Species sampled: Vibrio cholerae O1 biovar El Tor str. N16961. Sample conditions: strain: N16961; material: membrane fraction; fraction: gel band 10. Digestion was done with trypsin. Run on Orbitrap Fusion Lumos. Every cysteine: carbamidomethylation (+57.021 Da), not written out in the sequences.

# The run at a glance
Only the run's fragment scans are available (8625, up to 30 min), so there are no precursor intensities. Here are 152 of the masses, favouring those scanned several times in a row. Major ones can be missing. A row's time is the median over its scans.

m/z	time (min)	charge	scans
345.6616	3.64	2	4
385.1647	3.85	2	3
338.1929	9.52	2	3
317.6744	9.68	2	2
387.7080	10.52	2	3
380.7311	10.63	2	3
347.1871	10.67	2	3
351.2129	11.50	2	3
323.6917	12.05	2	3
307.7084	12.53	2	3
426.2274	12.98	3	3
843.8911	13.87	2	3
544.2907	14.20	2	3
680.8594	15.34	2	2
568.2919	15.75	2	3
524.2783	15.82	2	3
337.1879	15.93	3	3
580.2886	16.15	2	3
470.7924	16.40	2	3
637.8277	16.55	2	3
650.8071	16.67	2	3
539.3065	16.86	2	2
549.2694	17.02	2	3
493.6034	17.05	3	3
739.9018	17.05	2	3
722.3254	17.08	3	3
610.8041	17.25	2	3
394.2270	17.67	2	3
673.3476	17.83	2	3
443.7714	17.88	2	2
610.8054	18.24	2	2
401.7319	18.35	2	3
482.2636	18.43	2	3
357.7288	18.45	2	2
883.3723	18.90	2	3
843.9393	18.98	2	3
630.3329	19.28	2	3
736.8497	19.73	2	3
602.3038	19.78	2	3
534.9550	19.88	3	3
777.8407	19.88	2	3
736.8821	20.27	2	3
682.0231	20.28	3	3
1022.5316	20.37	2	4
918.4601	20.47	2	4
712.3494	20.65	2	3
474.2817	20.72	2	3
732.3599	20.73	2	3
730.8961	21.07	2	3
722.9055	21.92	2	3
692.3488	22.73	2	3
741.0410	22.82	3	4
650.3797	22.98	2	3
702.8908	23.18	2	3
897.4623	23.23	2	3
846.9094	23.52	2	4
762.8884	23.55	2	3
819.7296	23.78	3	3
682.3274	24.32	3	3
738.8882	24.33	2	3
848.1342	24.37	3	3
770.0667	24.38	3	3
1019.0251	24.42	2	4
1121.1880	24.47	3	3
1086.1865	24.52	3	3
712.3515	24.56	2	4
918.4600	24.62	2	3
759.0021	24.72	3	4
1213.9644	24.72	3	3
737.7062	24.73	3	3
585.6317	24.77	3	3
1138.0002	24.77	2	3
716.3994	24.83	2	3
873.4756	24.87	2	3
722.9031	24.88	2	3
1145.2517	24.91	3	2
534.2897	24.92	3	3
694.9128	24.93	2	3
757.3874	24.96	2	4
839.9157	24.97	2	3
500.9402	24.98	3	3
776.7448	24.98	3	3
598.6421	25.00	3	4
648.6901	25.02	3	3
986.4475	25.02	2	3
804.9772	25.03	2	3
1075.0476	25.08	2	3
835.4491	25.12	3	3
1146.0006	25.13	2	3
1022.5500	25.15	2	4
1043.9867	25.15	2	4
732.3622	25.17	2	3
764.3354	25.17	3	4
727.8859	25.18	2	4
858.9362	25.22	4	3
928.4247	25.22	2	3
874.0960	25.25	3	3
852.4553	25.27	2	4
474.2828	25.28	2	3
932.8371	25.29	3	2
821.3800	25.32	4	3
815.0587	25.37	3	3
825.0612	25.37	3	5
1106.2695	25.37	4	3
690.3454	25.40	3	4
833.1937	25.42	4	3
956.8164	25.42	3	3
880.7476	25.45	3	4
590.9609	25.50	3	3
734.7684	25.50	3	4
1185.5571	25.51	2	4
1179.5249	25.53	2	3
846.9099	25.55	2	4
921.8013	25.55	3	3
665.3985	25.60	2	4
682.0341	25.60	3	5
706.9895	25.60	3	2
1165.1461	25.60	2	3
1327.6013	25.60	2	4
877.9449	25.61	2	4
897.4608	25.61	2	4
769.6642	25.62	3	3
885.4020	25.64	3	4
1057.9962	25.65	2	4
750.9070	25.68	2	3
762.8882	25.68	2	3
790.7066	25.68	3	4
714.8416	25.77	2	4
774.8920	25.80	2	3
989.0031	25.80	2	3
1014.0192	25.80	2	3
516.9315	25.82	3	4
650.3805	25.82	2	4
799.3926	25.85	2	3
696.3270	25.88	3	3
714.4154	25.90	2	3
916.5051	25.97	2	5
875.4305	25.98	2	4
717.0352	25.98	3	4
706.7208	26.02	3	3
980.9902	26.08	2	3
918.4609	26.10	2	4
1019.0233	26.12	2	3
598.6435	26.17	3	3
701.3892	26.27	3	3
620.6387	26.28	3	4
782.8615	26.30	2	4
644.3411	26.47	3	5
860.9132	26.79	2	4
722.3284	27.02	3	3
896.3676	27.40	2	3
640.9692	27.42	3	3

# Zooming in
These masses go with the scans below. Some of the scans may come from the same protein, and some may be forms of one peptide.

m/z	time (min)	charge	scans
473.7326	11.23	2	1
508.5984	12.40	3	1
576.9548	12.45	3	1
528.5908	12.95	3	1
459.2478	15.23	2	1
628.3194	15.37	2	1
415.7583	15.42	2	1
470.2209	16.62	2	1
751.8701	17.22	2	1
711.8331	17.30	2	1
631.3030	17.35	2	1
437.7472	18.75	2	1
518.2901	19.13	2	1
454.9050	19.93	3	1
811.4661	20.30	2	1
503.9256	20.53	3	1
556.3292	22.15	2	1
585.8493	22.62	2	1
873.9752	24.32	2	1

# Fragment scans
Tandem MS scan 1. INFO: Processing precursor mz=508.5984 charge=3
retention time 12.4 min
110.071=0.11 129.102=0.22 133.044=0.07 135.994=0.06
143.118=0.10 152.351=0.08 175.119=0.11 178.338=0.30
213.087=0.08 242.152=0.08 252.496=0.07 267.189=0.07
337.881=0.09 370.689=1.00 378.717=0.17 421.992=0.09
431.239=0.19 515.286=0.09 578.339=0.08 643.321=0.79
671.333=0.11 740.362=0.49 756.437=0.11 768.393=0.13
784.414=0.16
Matched peaks:
643.321  y5+
740.362  y6+ +P
370.689  y6++
129.102  y1-H2O+
110.071  imm H
Sequences that fit: {"KMKHMKPYTTMK": 0.60, "other": 0.40}
Source protein: Hydrolase, putative (VC_A0877, Q9KL70), if the peptide is right

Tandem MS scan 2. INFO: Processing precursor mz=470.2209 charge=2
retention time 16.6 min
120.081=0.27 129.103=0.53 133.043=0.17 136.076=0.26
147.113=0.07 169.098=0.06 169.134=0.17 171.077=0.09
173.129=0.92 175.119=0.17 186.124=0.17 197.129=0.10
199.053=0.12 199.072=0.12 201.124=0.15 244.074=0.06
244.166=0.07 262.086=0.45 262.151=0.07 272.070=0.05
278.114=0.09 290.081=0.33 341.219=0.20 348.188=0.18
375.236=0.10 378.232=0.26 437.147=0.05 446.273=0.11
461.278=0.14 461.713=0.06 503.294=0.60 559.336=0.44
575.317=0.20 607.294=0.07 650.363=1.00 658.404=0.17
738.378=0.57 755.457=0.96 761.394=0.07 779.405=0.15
Matched peaks:
175.119  y1+ +R
262.151  y2+ +S
375.236  y3+ +L
446.273  y4+ +A
503.294  y5+ +G
650.363  y6+ +F
779.405  y7+ +E
290.081  b2+ +CE
437.147  b3+ +F
761.394  y7-H2O+
272.070  b2-H2O+
133.043  a1+
262.086  a2+
461.713  precursor-NH3++
120.081  imm F
Sequences that fit: {"CEFGALSR": 0.99}
Source protein: Methyl-accepting chemotaxis protein (VC_A1034, Q9KKR7)

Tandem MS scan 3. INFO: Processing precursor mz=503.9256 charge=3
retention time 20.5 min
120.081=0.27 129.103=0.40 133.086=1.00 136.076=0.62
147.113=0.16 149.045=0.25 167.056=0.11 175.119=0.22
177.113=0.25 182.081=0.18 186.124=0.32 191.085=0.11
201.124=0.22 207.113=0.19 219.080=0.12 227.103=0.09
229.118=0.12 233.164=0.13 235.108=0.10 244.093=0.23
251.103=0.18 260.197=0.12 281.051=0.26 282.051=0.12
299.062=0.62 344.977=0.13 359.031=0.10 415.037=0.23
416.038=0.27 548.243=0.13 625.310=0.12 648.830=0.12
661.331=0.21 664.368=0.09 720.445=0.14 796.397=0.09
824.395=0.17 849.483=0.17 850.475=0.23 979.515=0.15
Matched peaks:
147.113  y1+ +K
850.475  y7+
979.515  y8+ +E
648.830  y11++ +SMV
129.103  y1-H2O+
186.124  a2+
120.081  imm F
Sequences that fit: {"NVSMVEFELAKDK": 0.90}
Source protein: ATP-dependent zinc metalloprotease FtsH (ftsH, Q9KU86)

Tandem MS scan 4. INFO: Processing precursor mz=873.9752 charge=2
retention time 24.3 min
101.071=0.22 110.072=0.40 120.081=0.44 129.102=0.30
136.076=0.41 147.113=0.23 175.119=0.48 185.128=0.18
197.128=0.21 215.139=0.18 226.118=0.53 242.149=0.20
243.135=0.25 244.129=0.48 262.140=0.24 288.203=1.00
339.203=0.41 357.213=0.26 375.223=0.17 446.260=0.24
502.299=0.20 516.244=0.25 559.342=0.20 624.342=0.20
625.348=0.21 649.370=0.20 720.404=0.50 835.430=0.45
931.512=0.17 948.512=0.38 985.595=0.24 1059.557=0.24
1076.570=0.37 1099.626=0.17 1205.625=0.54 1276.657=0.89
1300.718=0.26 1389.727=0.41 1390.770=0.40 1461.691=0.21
Matched peaks:
175.119  y1+ +R
288.203  y2+ +I
502.299  y4+ +DV
985.595  y9+
1300.718  y12+ +SNN
516.244  b5-H2O+
120.081  imm F
Sequences that fit: {"LGEFSNNIGSILDVIR": 0.90}
Source protein: Methyl-accepting chemotaxis protein (VC_A1034, Q9KKR7)
Further peaks fit a co-eluting peptide: AATILAEQLDAFVDLR (2+), giving b3+ 244.129, b4+ 357.213, y5+ 649.370, y6+ 720.404, y7+ 835.430, y8+ 948.512, y9+ 1076.570, y11+ 1276.657, y12+ 1389.727

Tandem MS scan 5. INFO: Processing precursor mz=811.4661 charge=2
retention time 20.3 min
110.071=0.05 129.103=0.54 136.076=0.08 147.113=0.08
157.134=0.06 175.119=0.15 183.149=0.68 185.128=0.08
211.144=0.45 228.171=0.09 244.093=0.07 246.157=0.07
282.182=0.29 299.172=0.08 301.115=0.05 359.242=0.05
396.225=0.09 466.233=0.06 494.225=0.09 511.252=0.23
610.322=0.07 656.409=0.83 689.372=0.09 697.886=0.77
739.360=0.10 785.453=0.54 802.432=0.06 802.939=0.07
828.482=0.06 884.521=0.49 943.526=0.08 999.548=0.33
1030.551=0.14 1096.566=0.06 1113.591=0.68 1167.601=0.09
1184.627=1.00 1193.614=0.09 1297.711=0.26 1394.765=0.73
Matched peaks:
175.119  y1+ +R
246.157  y2+ +A
359.242  y3+ +I
656.409  y6+ +PSL
785.453  y7+ +E
884.521  y8+ +V
999.548  y9+ +D
1113.591  y10+ +N
1184.627  y11+ +A
1297.711  y12+ +L
1394.765  y13+ +P
697.886  y13++
228.171  b2+ +KV
1096.566  y10-NH3+
1167.601  y11-NH3+
689.372  y13-NH3++
211.144  b2-NH3+
157.134  int LA-CO
185.128  int LA
282.182  int PLA
299.172  int LAN
301.115  int AND
396.225  int PLAN
511.252  int PLAND
610.322  int PLANDV
Sequences that fit: {"KVPLANDVEPSLIAR": 0.99}
Source protein: ATP-dependent zinc metalloprotease FtsH (ftsH, Q9KU86)

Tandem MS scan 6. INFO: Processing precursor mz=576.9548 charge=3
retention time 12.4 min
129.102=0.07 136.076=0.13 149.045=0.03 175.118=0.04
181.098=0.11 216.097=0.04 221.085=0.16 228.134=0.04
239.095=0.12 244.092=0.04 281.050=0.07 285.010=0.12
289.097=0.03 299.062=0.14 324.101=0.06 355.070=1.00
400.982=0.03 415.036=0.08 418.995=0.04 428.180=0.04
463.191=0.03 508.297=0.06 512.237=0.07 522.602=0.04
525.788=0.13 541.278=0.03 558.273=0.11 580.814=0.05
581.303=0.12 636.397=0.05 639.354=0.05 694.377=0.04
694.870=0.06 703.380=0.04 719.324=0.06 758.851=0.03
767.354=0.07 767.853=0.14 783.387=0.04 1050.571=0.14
Matched peaks:
175.118  y1+ +R
508.297  y4+ +PVH
636.397  y5+ +K
1050.571  y9+
525.788  y9++
639.354  y11++ +VQ
703.380  y12++ +Q
783.387  y13++ +C
522.602  y13+++
324.101  b2+ +YC
580.814  y10-H2O++
581.303  y10-NH3++
694.377  y12-H2O++
694.870  y12-NH3++
136.076  imm Y
Sequences that fit: {"YCQVQPTTDKPVHR": 0.99}
Source protein: tRNA1(Val) (adenine(37)-N6)-methyltransferase (VC_0661, Q9KU62)

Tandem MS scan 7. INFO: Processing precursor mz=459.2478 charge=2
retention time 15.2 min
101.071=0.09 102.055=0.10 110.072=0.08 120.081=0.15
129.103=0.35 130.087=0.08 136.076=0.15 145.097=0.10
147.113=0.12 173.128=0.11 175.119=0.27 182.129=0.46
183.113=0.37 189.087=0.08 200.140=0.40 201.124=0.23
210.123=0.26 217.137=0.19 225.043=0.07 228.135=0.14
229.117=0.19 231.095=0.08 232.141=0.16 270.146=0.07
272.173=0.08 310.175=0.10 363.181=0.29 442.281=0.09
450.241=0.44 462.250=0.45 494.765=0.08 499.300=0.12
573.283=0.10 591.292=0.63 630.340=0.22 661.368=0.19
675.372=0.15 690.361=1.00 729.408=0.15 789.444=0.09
Matched peaks:
175.119  y1+ +R
232.141  y2+ +G
363.181  y3+ +M
462.250  y4+ +V
591.292  y5+ +E
690.361  y6+ +V
228.135  b2+ +QV
573.283  y5-H2O+
210.123  b2-H2O+
310.175  b3-NH3+
101.071  a1+
200.140  a2+
450.241  precursor-H2O++
201.124  int VE-CO
229.117  int VE
102.055  imm E
Sequences that fit: {"QVVEVMGR": 0.99}
Source protein: Methyl-accepting chemotaxis protein (VC_A1034, Q9KKR7)

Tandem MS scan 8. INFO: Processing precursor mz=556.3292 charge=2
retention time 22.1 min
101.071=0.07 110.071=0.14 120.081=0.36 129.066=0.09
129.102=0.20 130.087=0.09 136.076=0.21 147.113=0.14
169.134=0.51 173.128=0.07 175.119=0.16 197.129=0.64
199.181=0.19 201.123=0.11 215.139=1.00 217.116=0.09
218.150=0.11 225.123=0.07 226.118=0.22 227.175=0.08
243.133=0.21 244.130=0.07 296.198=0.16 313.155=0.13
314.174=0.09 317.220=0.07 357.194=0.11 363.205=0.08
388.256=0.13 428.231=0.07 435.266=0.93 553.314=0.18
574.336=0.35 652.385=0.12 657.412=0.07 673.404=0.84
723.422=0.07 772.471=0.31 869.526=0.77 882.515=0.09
Matched peaks:
147.113  y1+ +K
218.150  y2+ +A
317.220  y3+ +V
388.256  y4+ +A
574.336  y5+ +W
673.404  y6+ +V
772.471  y7+ +V
869.526  y8+ +P
435.266  y8++
243.133  b2+ +EI
129.102  y1-H2O+
130.087  y1-NH3+
201.123  y2-NH3+
225.123  b2-H2O+
215.139  a2+
169.134  int PV-CO
197.129  int PV
296.198  int PVV
357.194  int VWA
428.231  int WAVA
553.314  int PVVWA
652.385  int PVVWAV
Sequences that fit: {"EIPVVWAVAK": 0.99}
Source protein: Inner membrane protein YedI (VC_A0930, Q9KL19)

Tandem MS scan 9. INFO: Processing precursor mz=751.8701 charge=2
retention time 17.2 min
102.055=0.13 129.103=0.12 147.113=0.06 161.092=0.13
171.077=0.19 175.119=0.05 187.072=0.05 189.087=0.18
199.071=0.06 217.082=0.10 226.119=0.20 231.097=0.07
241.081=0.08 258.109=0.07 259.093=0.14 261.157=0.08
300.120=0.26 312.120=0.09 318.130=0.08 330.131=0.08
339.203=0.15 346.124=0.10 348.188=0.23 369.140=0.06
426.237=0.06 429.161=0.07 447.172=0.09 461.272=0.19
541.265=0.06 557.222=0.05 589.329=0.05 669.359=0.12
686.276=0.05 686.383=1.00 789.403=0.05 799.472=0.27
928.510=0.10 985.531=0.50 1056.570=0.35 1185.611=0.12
Matched peaks:
147.113  y1+ +K
261.157  y2+ +N
348.188  y3+ +S
461.272  y4+ +L
589.329  y5+ +Q
686.383  y6+ +P
799.472  y7+ +L
928.510  y8+ +E
985.531  y9+ +G
1056.570  y10+ +A
1185.611  y11+ +E
189.087  b2+ +TS
318.130  b3+ +E
447.172  b4+ +E
129.103  y1-H2O+
669.359  y6-NH3+
171.077  b2-H2O+
300.120  b3-H2O+
429.161  b4-H2O+
557.222  b6-H2O+
161.092  a2+
187.072  int GE
199.071  int SE-H2O
217.082  int SE
226.119  int PQ
231.097  int EE-CO
241.081  int EE-H2O
258.109  int EAG
259.093  int EE
312.120  int EEA-H2O
330.131  int EEA
339.203  int LPQ
346.124  int SEE
426.237  int PQLS
102.055  imm E
Sequences that fit: {"TSEEAGELPQLSNK": 0.99}
Source protein: Methyl-accepting chemotaxis protein (VC_A1034, Q9KKR7)

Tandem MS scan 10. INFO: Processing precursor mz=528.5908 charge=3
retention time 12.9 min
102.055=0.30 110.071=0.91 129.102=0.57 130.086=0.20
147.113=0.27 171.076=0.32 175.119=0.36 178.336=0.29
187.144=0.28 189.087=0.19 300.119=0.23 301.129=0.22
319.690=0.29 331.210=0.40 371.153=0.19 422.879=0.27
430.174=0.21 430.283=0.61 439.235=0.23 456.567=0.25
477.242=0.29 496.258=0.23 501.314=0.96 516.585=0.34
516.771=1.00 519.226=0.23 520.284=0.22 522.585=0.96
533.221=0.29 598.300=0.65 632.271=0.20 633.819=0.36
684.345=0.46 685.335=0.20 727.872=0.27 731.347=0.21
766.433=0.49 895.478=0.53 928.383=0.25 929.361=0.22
Matched peaks:
175.119  y1+ +R
331.210  y3+ +VG
430.283  y4+ +V
501.314  y5+ +A
319.690  y6++ +H
766.433  y8+ +AG
895.478  y9+ +E
516.771  y10++ +H
598.300  y11++ +Y
633.819  y12++ +A
684.345  y13++ +T
456.567  y13+++
727.872  y14++ +S
439.235  y9-H2O++
300.119  b3-H2O+
371.153  b4-H2O+
928.383  b9-H2O+
533.221  b10-H2O++
102.055  a1+
189.087  a2+
522.585  precursor-H2O+++
301.129  int YH
430.174  int YHE
110.071  imm H
Sequences that fit: {"ESTAYHEAGHAVVGR": 0.99}
Source protein: ATP-dependent zinc metalloprotease FtsH (ftsH, Q9KU86)

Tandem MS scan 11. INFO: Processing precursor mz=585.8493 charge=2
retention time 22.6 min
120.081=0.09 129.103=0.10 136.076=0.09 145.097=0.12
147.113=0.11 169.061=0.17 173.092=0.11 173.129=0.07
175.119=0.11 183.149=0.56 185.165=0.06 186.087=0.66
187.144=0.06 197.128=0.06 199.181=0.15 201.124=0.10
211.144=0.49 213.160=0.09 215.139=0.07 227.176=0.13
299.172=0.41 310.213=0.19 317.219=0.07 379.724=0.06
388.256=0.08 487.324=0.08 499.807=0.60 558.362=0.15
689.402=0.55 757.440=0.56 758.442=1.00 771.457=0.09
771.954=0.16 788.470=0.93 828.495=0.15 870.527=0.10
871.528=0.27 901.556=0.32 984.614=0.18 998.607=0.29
Matched peaks:
147.113  y1+ +K
317.219  y3+ +GL
388.256  y4+ +A
487.324  y5+ +V
558.362  y6+ +A
689.402  y7+ +M
788.470  y8+ +V
901.556  y9+ +L
998.607  y10+ +P
499.807  y10++
173.092  b2+ +AT
129.103  y1-H2O+
145.097  a2+
299.172  int AVAG
310.213  int PLV
Sequences that fit: {"ATPLVMAVAGLK": 0.99}
Source protein: Methyl-accepting chemotaxis protein (VC_A1034, Q9KKR7)

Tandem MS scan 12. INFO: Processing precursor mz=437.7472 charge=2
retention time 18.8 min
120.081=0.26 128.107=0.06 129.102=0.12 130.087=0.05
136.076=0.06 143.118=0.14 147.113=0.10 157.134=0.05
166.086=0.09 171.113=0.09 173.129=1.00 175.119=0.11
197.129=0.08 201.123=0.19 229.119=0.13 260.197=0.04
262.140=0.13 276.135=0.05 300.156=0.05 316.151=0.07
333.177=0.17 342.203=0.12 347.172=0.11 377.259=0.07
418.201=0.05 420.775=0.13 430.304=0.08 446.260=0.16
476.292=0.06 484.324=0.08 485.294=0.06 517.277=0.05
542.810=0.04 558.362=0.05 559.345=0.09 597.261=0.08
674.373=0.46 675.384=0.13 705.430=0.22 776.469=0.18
Matched peaks:
147.113  y1+ +K
262.140  y2+ +D
333.177  y3+ +A
446.260  y4+ +L
559.345  y5+ +I
674.373  y6+ +D
201.123  b2+ +SI
316.151  b3+ +D
129.102  y1-H2O+
130.087  y1-NH3+
173.129  a2+
229.119  int ID
300.156  int LAD
342.203  int IDI
Sequences that fit: {"SIDILADK": 0.99}
Source protein: Methyl-accepting chemotaxis protein (VC_A1034, Q9KKR7)
Further peaks fit a co-eluting peptide: VAFQAVIK (2+), giving b2+ 171.113, y2+ 260.197, y4+ 430.304, b5+ 517.277, y5+ 558.362, y6+ 705.430, y7+ 776.469

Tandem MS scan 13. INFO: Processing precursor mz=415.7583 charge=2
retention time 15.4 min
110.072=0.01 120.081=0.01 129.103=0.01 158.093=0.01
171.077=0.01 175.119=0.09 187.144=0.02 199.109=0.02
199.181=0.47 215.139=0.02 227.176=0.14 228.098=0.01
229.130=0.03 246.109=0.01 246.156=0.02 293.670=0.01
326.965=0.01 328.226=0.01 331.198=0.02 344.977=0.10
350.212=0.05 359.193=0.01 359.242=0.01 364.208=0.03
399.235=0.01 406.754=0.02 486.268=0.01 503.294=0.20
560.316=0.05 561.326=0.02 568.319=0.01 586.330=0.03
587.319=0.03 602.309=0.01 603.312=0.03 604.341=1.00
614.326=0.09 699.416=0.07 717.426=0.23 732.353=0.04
Matched peaks:
175.119  y1+ +R
246.156  y2+ +A
359.242  y3+ +I
503.294  y5+ +SG
604.341  y6+ +T
717.426  y7+ +I
227.176  b2+ +LI
328.226  b3+ +T
158.093  y1-NH3+
229.130  y2-NH3+
399.235  y4-NH3+
486.268  y5-NH3+
586.330  y6-H2O+
587.319  y6-NH3+
293.670  y6-H2O++
699.416  y7-H2O+
350.212  y7-H2O++
199.181  a2+
406.754  precursor-H2O++
187.144  int IT-CO
215.139  int IT
228.098  int TSG-H2O
246.109  int TSG
359.193  int ITSG
Sequences that fit: {"LITSGIAR": 0.90, "ILTSGLAR": 0.05}
The sequence fits with Ile and with Leu.
Source protein: Methyl-accepting chemotaxis protein (VC_A1034, Q9KKR7)

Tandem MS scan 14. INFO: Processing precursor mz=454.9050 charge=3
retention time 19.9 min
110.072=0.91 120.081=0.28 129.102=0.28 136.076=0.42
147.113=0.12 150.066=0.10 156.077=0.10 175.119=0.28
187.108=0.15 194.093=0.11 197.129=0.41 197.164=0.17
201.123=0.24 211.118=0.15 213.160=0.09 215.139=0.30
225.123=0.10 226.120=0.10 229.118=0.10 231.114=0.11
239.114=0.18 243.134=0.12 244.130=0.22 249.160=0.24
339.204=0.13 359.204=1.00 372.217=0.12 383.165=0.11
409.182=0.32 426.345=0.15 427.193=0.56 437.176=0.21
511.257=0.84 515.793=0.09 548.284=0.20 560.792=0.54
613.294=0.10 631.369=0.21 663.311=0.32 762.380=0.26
Matched peaks:
175.119  y1+ +R
359.204  y3+ +PS
511.257  y8++
560.792  y9++ +V
243.134  b2+ +EL
225.123  b2-H2O+
215.139  a2+
548.284  int DYLR
136.076  imm Y
Sequences that fit: {"ELVDYLRDPSR": 0.99}
Source protein: ATP-dependent zinc metalloprotease FtsH (ftsH, Q9KU86)

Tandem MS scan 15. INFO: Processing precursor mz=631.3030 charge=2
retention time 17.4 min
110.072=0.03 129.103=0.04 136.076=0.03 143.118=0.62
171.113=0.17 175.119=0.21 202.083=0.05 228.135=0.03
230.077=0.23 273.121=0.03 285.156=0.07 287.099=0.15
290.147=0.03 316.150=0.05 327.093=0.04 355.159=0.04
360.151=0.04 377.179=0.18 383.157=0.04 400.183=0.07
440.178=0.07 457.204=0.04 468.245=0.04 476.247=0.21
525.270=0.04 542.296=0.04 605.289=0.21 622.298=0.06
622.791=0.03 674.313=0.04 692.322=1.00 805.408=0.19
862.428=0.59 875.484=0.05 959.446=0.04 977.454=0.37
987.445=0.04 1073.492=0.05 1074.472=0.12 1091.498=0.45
Matched peaks:
175.119  y1+ +R
290.147  y2+ +D
377.179  y3+ +S
476.247  y4+ +V
605.289  y5+ +E
692.322  y6+ +S
805.408  y7+ +L
862.428  y8+ +G
977.454  y9+ +D
1091.498  y10+ +N
171.113  b2+ +GI
285.156  b3+ +N
400.183  b4+ +D
457.204  b5+ +G
273.121  y2-NH3+
360.151  y3-NH3+
674.313  y6-H2O+
959.446  y9-H2O+
1073.492  y10-H2O+
1074.472  y10-NH3+
383.157  b4-NH3+
440.178  b5-NH3+
143.118  a2+
622.298  precursor-H2O++
622.791  precursor-NH3++
202.083  int ND-CO
228.135  int IN
230.077  int ND
287.099  int NDG
316.150  int SEV
Sequences that fit: {"GINDGLSEVSDR": 0.99}
Source protein: Methyl-accepting chemotaxis protein (VC_A1034, Q9KKR7)

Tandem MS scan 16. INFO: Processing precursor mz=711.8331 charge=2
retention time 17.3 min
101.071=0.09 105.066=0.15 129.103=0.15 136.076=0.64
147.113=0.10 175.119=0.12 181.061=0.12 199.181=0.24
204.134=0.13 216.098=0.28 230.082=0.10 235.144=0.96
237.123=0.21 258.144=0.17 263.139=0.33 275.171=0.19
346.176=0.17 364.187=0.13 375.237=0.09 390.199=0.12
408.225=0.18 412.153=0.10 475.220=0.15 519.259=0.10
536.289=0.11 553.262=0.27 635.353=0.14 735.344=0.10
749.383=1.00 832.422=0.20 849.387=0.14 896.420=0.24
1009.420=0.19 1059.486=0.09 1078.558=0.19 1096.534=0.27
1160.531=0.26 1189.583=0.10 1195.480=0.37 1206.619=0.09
Matched peaks:
147.113  y1+ +K
275.171  y2+ +Q
390.199  y3+ +D
553.262  y4+ +Y
749.383  y6+ +PV
896.420  y7+ +M(ox)
1059.486  y8+ +Y
1160.531  y9+ +T
263.139  b2+ +YV
364.187  b3+ +T
129.103  y1-H2O+
258.144  y2-NH3+
832.422  y7-CH4SO+
1096.534  y9-CH4SO+
346.176  b3-H2O+
235.144  a2+
412.153  int TYM(ox)
475.220  int PVYD
101.071  imm Q
136.076  imm Y
Sequences that fit: {"YVTYM(ox)PVYDQK": 0.99}
Source protein: ATP-dependent zinc metalloprotease FtsH (ftsH, Q9KU86)

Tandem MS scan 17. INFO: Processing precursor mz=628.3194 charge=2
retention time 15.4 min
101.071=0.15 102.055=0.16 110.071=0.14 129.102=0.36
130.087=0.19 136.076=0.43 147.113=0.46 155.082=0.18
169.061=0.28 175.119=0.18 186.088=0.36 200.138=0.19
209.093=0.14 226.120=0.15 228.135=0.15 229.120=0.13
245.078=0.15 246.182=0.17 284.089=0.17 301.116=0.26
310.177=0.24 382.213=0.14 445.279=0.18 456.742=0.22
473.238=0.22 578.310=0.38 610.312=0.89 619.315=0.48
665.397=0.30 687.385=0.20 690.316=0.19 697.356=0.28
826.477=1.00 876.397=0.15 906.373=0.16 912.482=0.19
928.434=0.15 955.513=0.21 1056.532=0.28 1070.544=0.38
Matched peaks:
147.113  y1+ +K
310.177  y2+ +Y
473.238  y3+ +Y
912.482  y7+
456.742  y7++
1056.532  y9+ +SG
129.102  y1-H2O+
130.087  y1-NH3+
101.071  a1+
619.315  precursor-H2O++
136.076  imm Y
Sequences that fit: {"QASGPQTIYYK": 0.99}
Source protein: Gonadoliberin III-related protein (VC_1161, Q9KSU5)

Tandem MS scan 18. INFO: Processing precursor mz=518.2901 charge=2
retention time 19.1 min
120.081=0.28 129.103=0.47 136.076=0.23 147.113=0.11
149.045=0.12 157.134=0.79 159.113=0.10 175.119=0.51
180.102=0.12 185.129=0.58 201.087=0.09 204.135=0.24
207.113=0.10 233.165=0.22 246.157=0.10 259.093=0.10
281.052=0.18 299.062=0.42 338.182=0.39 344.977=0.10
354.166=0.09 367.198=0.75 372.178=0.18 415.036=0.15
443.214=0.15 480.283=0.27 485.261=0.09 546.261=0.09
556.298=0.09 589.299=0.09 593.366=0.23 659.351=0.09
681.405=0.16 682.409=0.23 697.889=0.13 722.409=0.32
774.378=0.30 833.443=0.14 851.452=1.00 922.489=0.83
Matched peaks:
147.113  y1+ +K
204.135  y2+ +G
367.198  y3+ +Y
480.283  y4+ +I
593.366  y5+ +L
722.409  y6+ +E
851.452  y7+ +E
922.489  y8+ +A
185.129  b2+ +LA
443.214  b4+ +EE
556.298  b5+ +L
129.103  y1-H2O+
833.443  y7-H2O+
157.134  a2+
201.087  int AE
259.093  int EE
354.166  int EEL-H2O
372.178  int EEL
485.261  int EELI
136.076  imm Y
Sequences that fit: {"LAEELIYGK": 0.99}
Source protein: ATP-dependent zinc metalloprotease FtsH (ftsH, Q9KU86)

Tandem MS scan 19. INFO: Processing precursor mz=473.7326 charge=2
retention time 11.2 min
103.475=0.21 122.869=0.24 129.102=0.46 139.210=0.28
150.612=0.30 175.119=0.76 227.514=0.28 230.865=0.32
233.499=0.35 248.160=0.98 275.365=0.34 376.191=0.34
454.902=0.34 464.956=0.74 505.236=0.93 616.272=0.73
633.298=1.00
Matched peaks:
175.119  y1+ +R
376.191  y3+ +SN
505.236  y4+ +E
633.298  y5+ +Q
616.272  y5-NH3+
Sequences that fit: {"EALQESNR": 0.99}
Source protein: Methyl-accepting chemotaxis protein (VC_A1034, Q9KKR7)

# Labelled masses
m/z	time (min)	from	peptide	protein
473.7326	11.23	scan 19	EALQESNR	Methyl-accepting chemotaxis protein (Q9KKR7)
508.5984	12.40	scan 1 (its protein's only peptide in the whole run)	KMKHMKPYTTMK (uncertain)	Hydrolase, putative (Q9KL70), if the peptide is right (rests on one peptide)
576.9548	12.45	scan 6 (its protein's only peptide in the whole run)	YCQVQPTTDKPVHR	VC_0661 (rests on one peptide)
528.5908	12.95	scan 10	ESTAYHEAGHAVVGR	ftsH
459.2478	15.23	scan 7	QVVEVMGR	Methyl-accepting chemotaxis protein (Q9KKR7)
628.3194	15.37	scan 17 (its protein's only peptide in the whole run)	QASGPQTIYYK	Gonadoliberin III-related protein (Q9KSU5) (rests on one peptide)
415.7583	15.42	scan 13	LITSGIAR	Methyl-accepting chemotaxis protein (Q9KKR7)
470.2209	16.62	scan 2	CEFGALSR	Methyl-accepting chemotaxis protein (Q9KKR7)
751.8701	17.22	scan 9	TSEEAGELPQLSNK	Methyl-accepting chemotaxis protein (Q9KKR7)
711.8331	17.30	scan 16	YVTYM(ox)PVYDQK	ftsH
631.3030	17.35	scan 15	GINDGLSEVSDR	Methyl-accepting chemotaxis protein (Q9KKR7)
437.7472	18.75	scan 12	SIDILADK	Methyl-accepting chemotaxis protein (Q9KKR7)
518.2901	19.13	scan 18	LAEELIYGK	ftsH
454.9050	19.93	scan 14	ELVDYLRDPSR	ftsH
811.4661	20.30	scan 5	KVPLANDVEPSLIAR	ftsH
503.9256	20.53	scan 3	NVSMVEFELAKDK	ftsH
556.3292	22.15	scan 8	EIPVVWAVAK	Inner membrane protein YedI (Q9KL19)
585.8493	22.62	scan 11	ATPLVMAVAGLK	Methyl-accepting chemotaxis protein (Q9KKR7)
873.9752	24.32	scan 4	LGEFSNNIGSILDVIR	Methyl-accepting chemotaxis protein (Q9KKR7)

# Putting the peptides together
- Scans 2, 4, 7, 9, 11, 12, 13, 15 and 19: 9 peptides of Methyl-accepting chemotaxis protein (VC_A1034, Q9KKR7). These scans cover residues 40-71, 78-91, 187-194, 368-383, 489-504 and 565-572 of its 666 residues.
- Scans 3, 5, 10, 14, 16 and 18: 6 peptides of ATP-dependent zinc metalloprotease FtsH (ftsH, Q9KU86). These scans cover residues 70-80, 170-180, 341-355, 383-395, 413-427 and 478-486 of its 651 residues.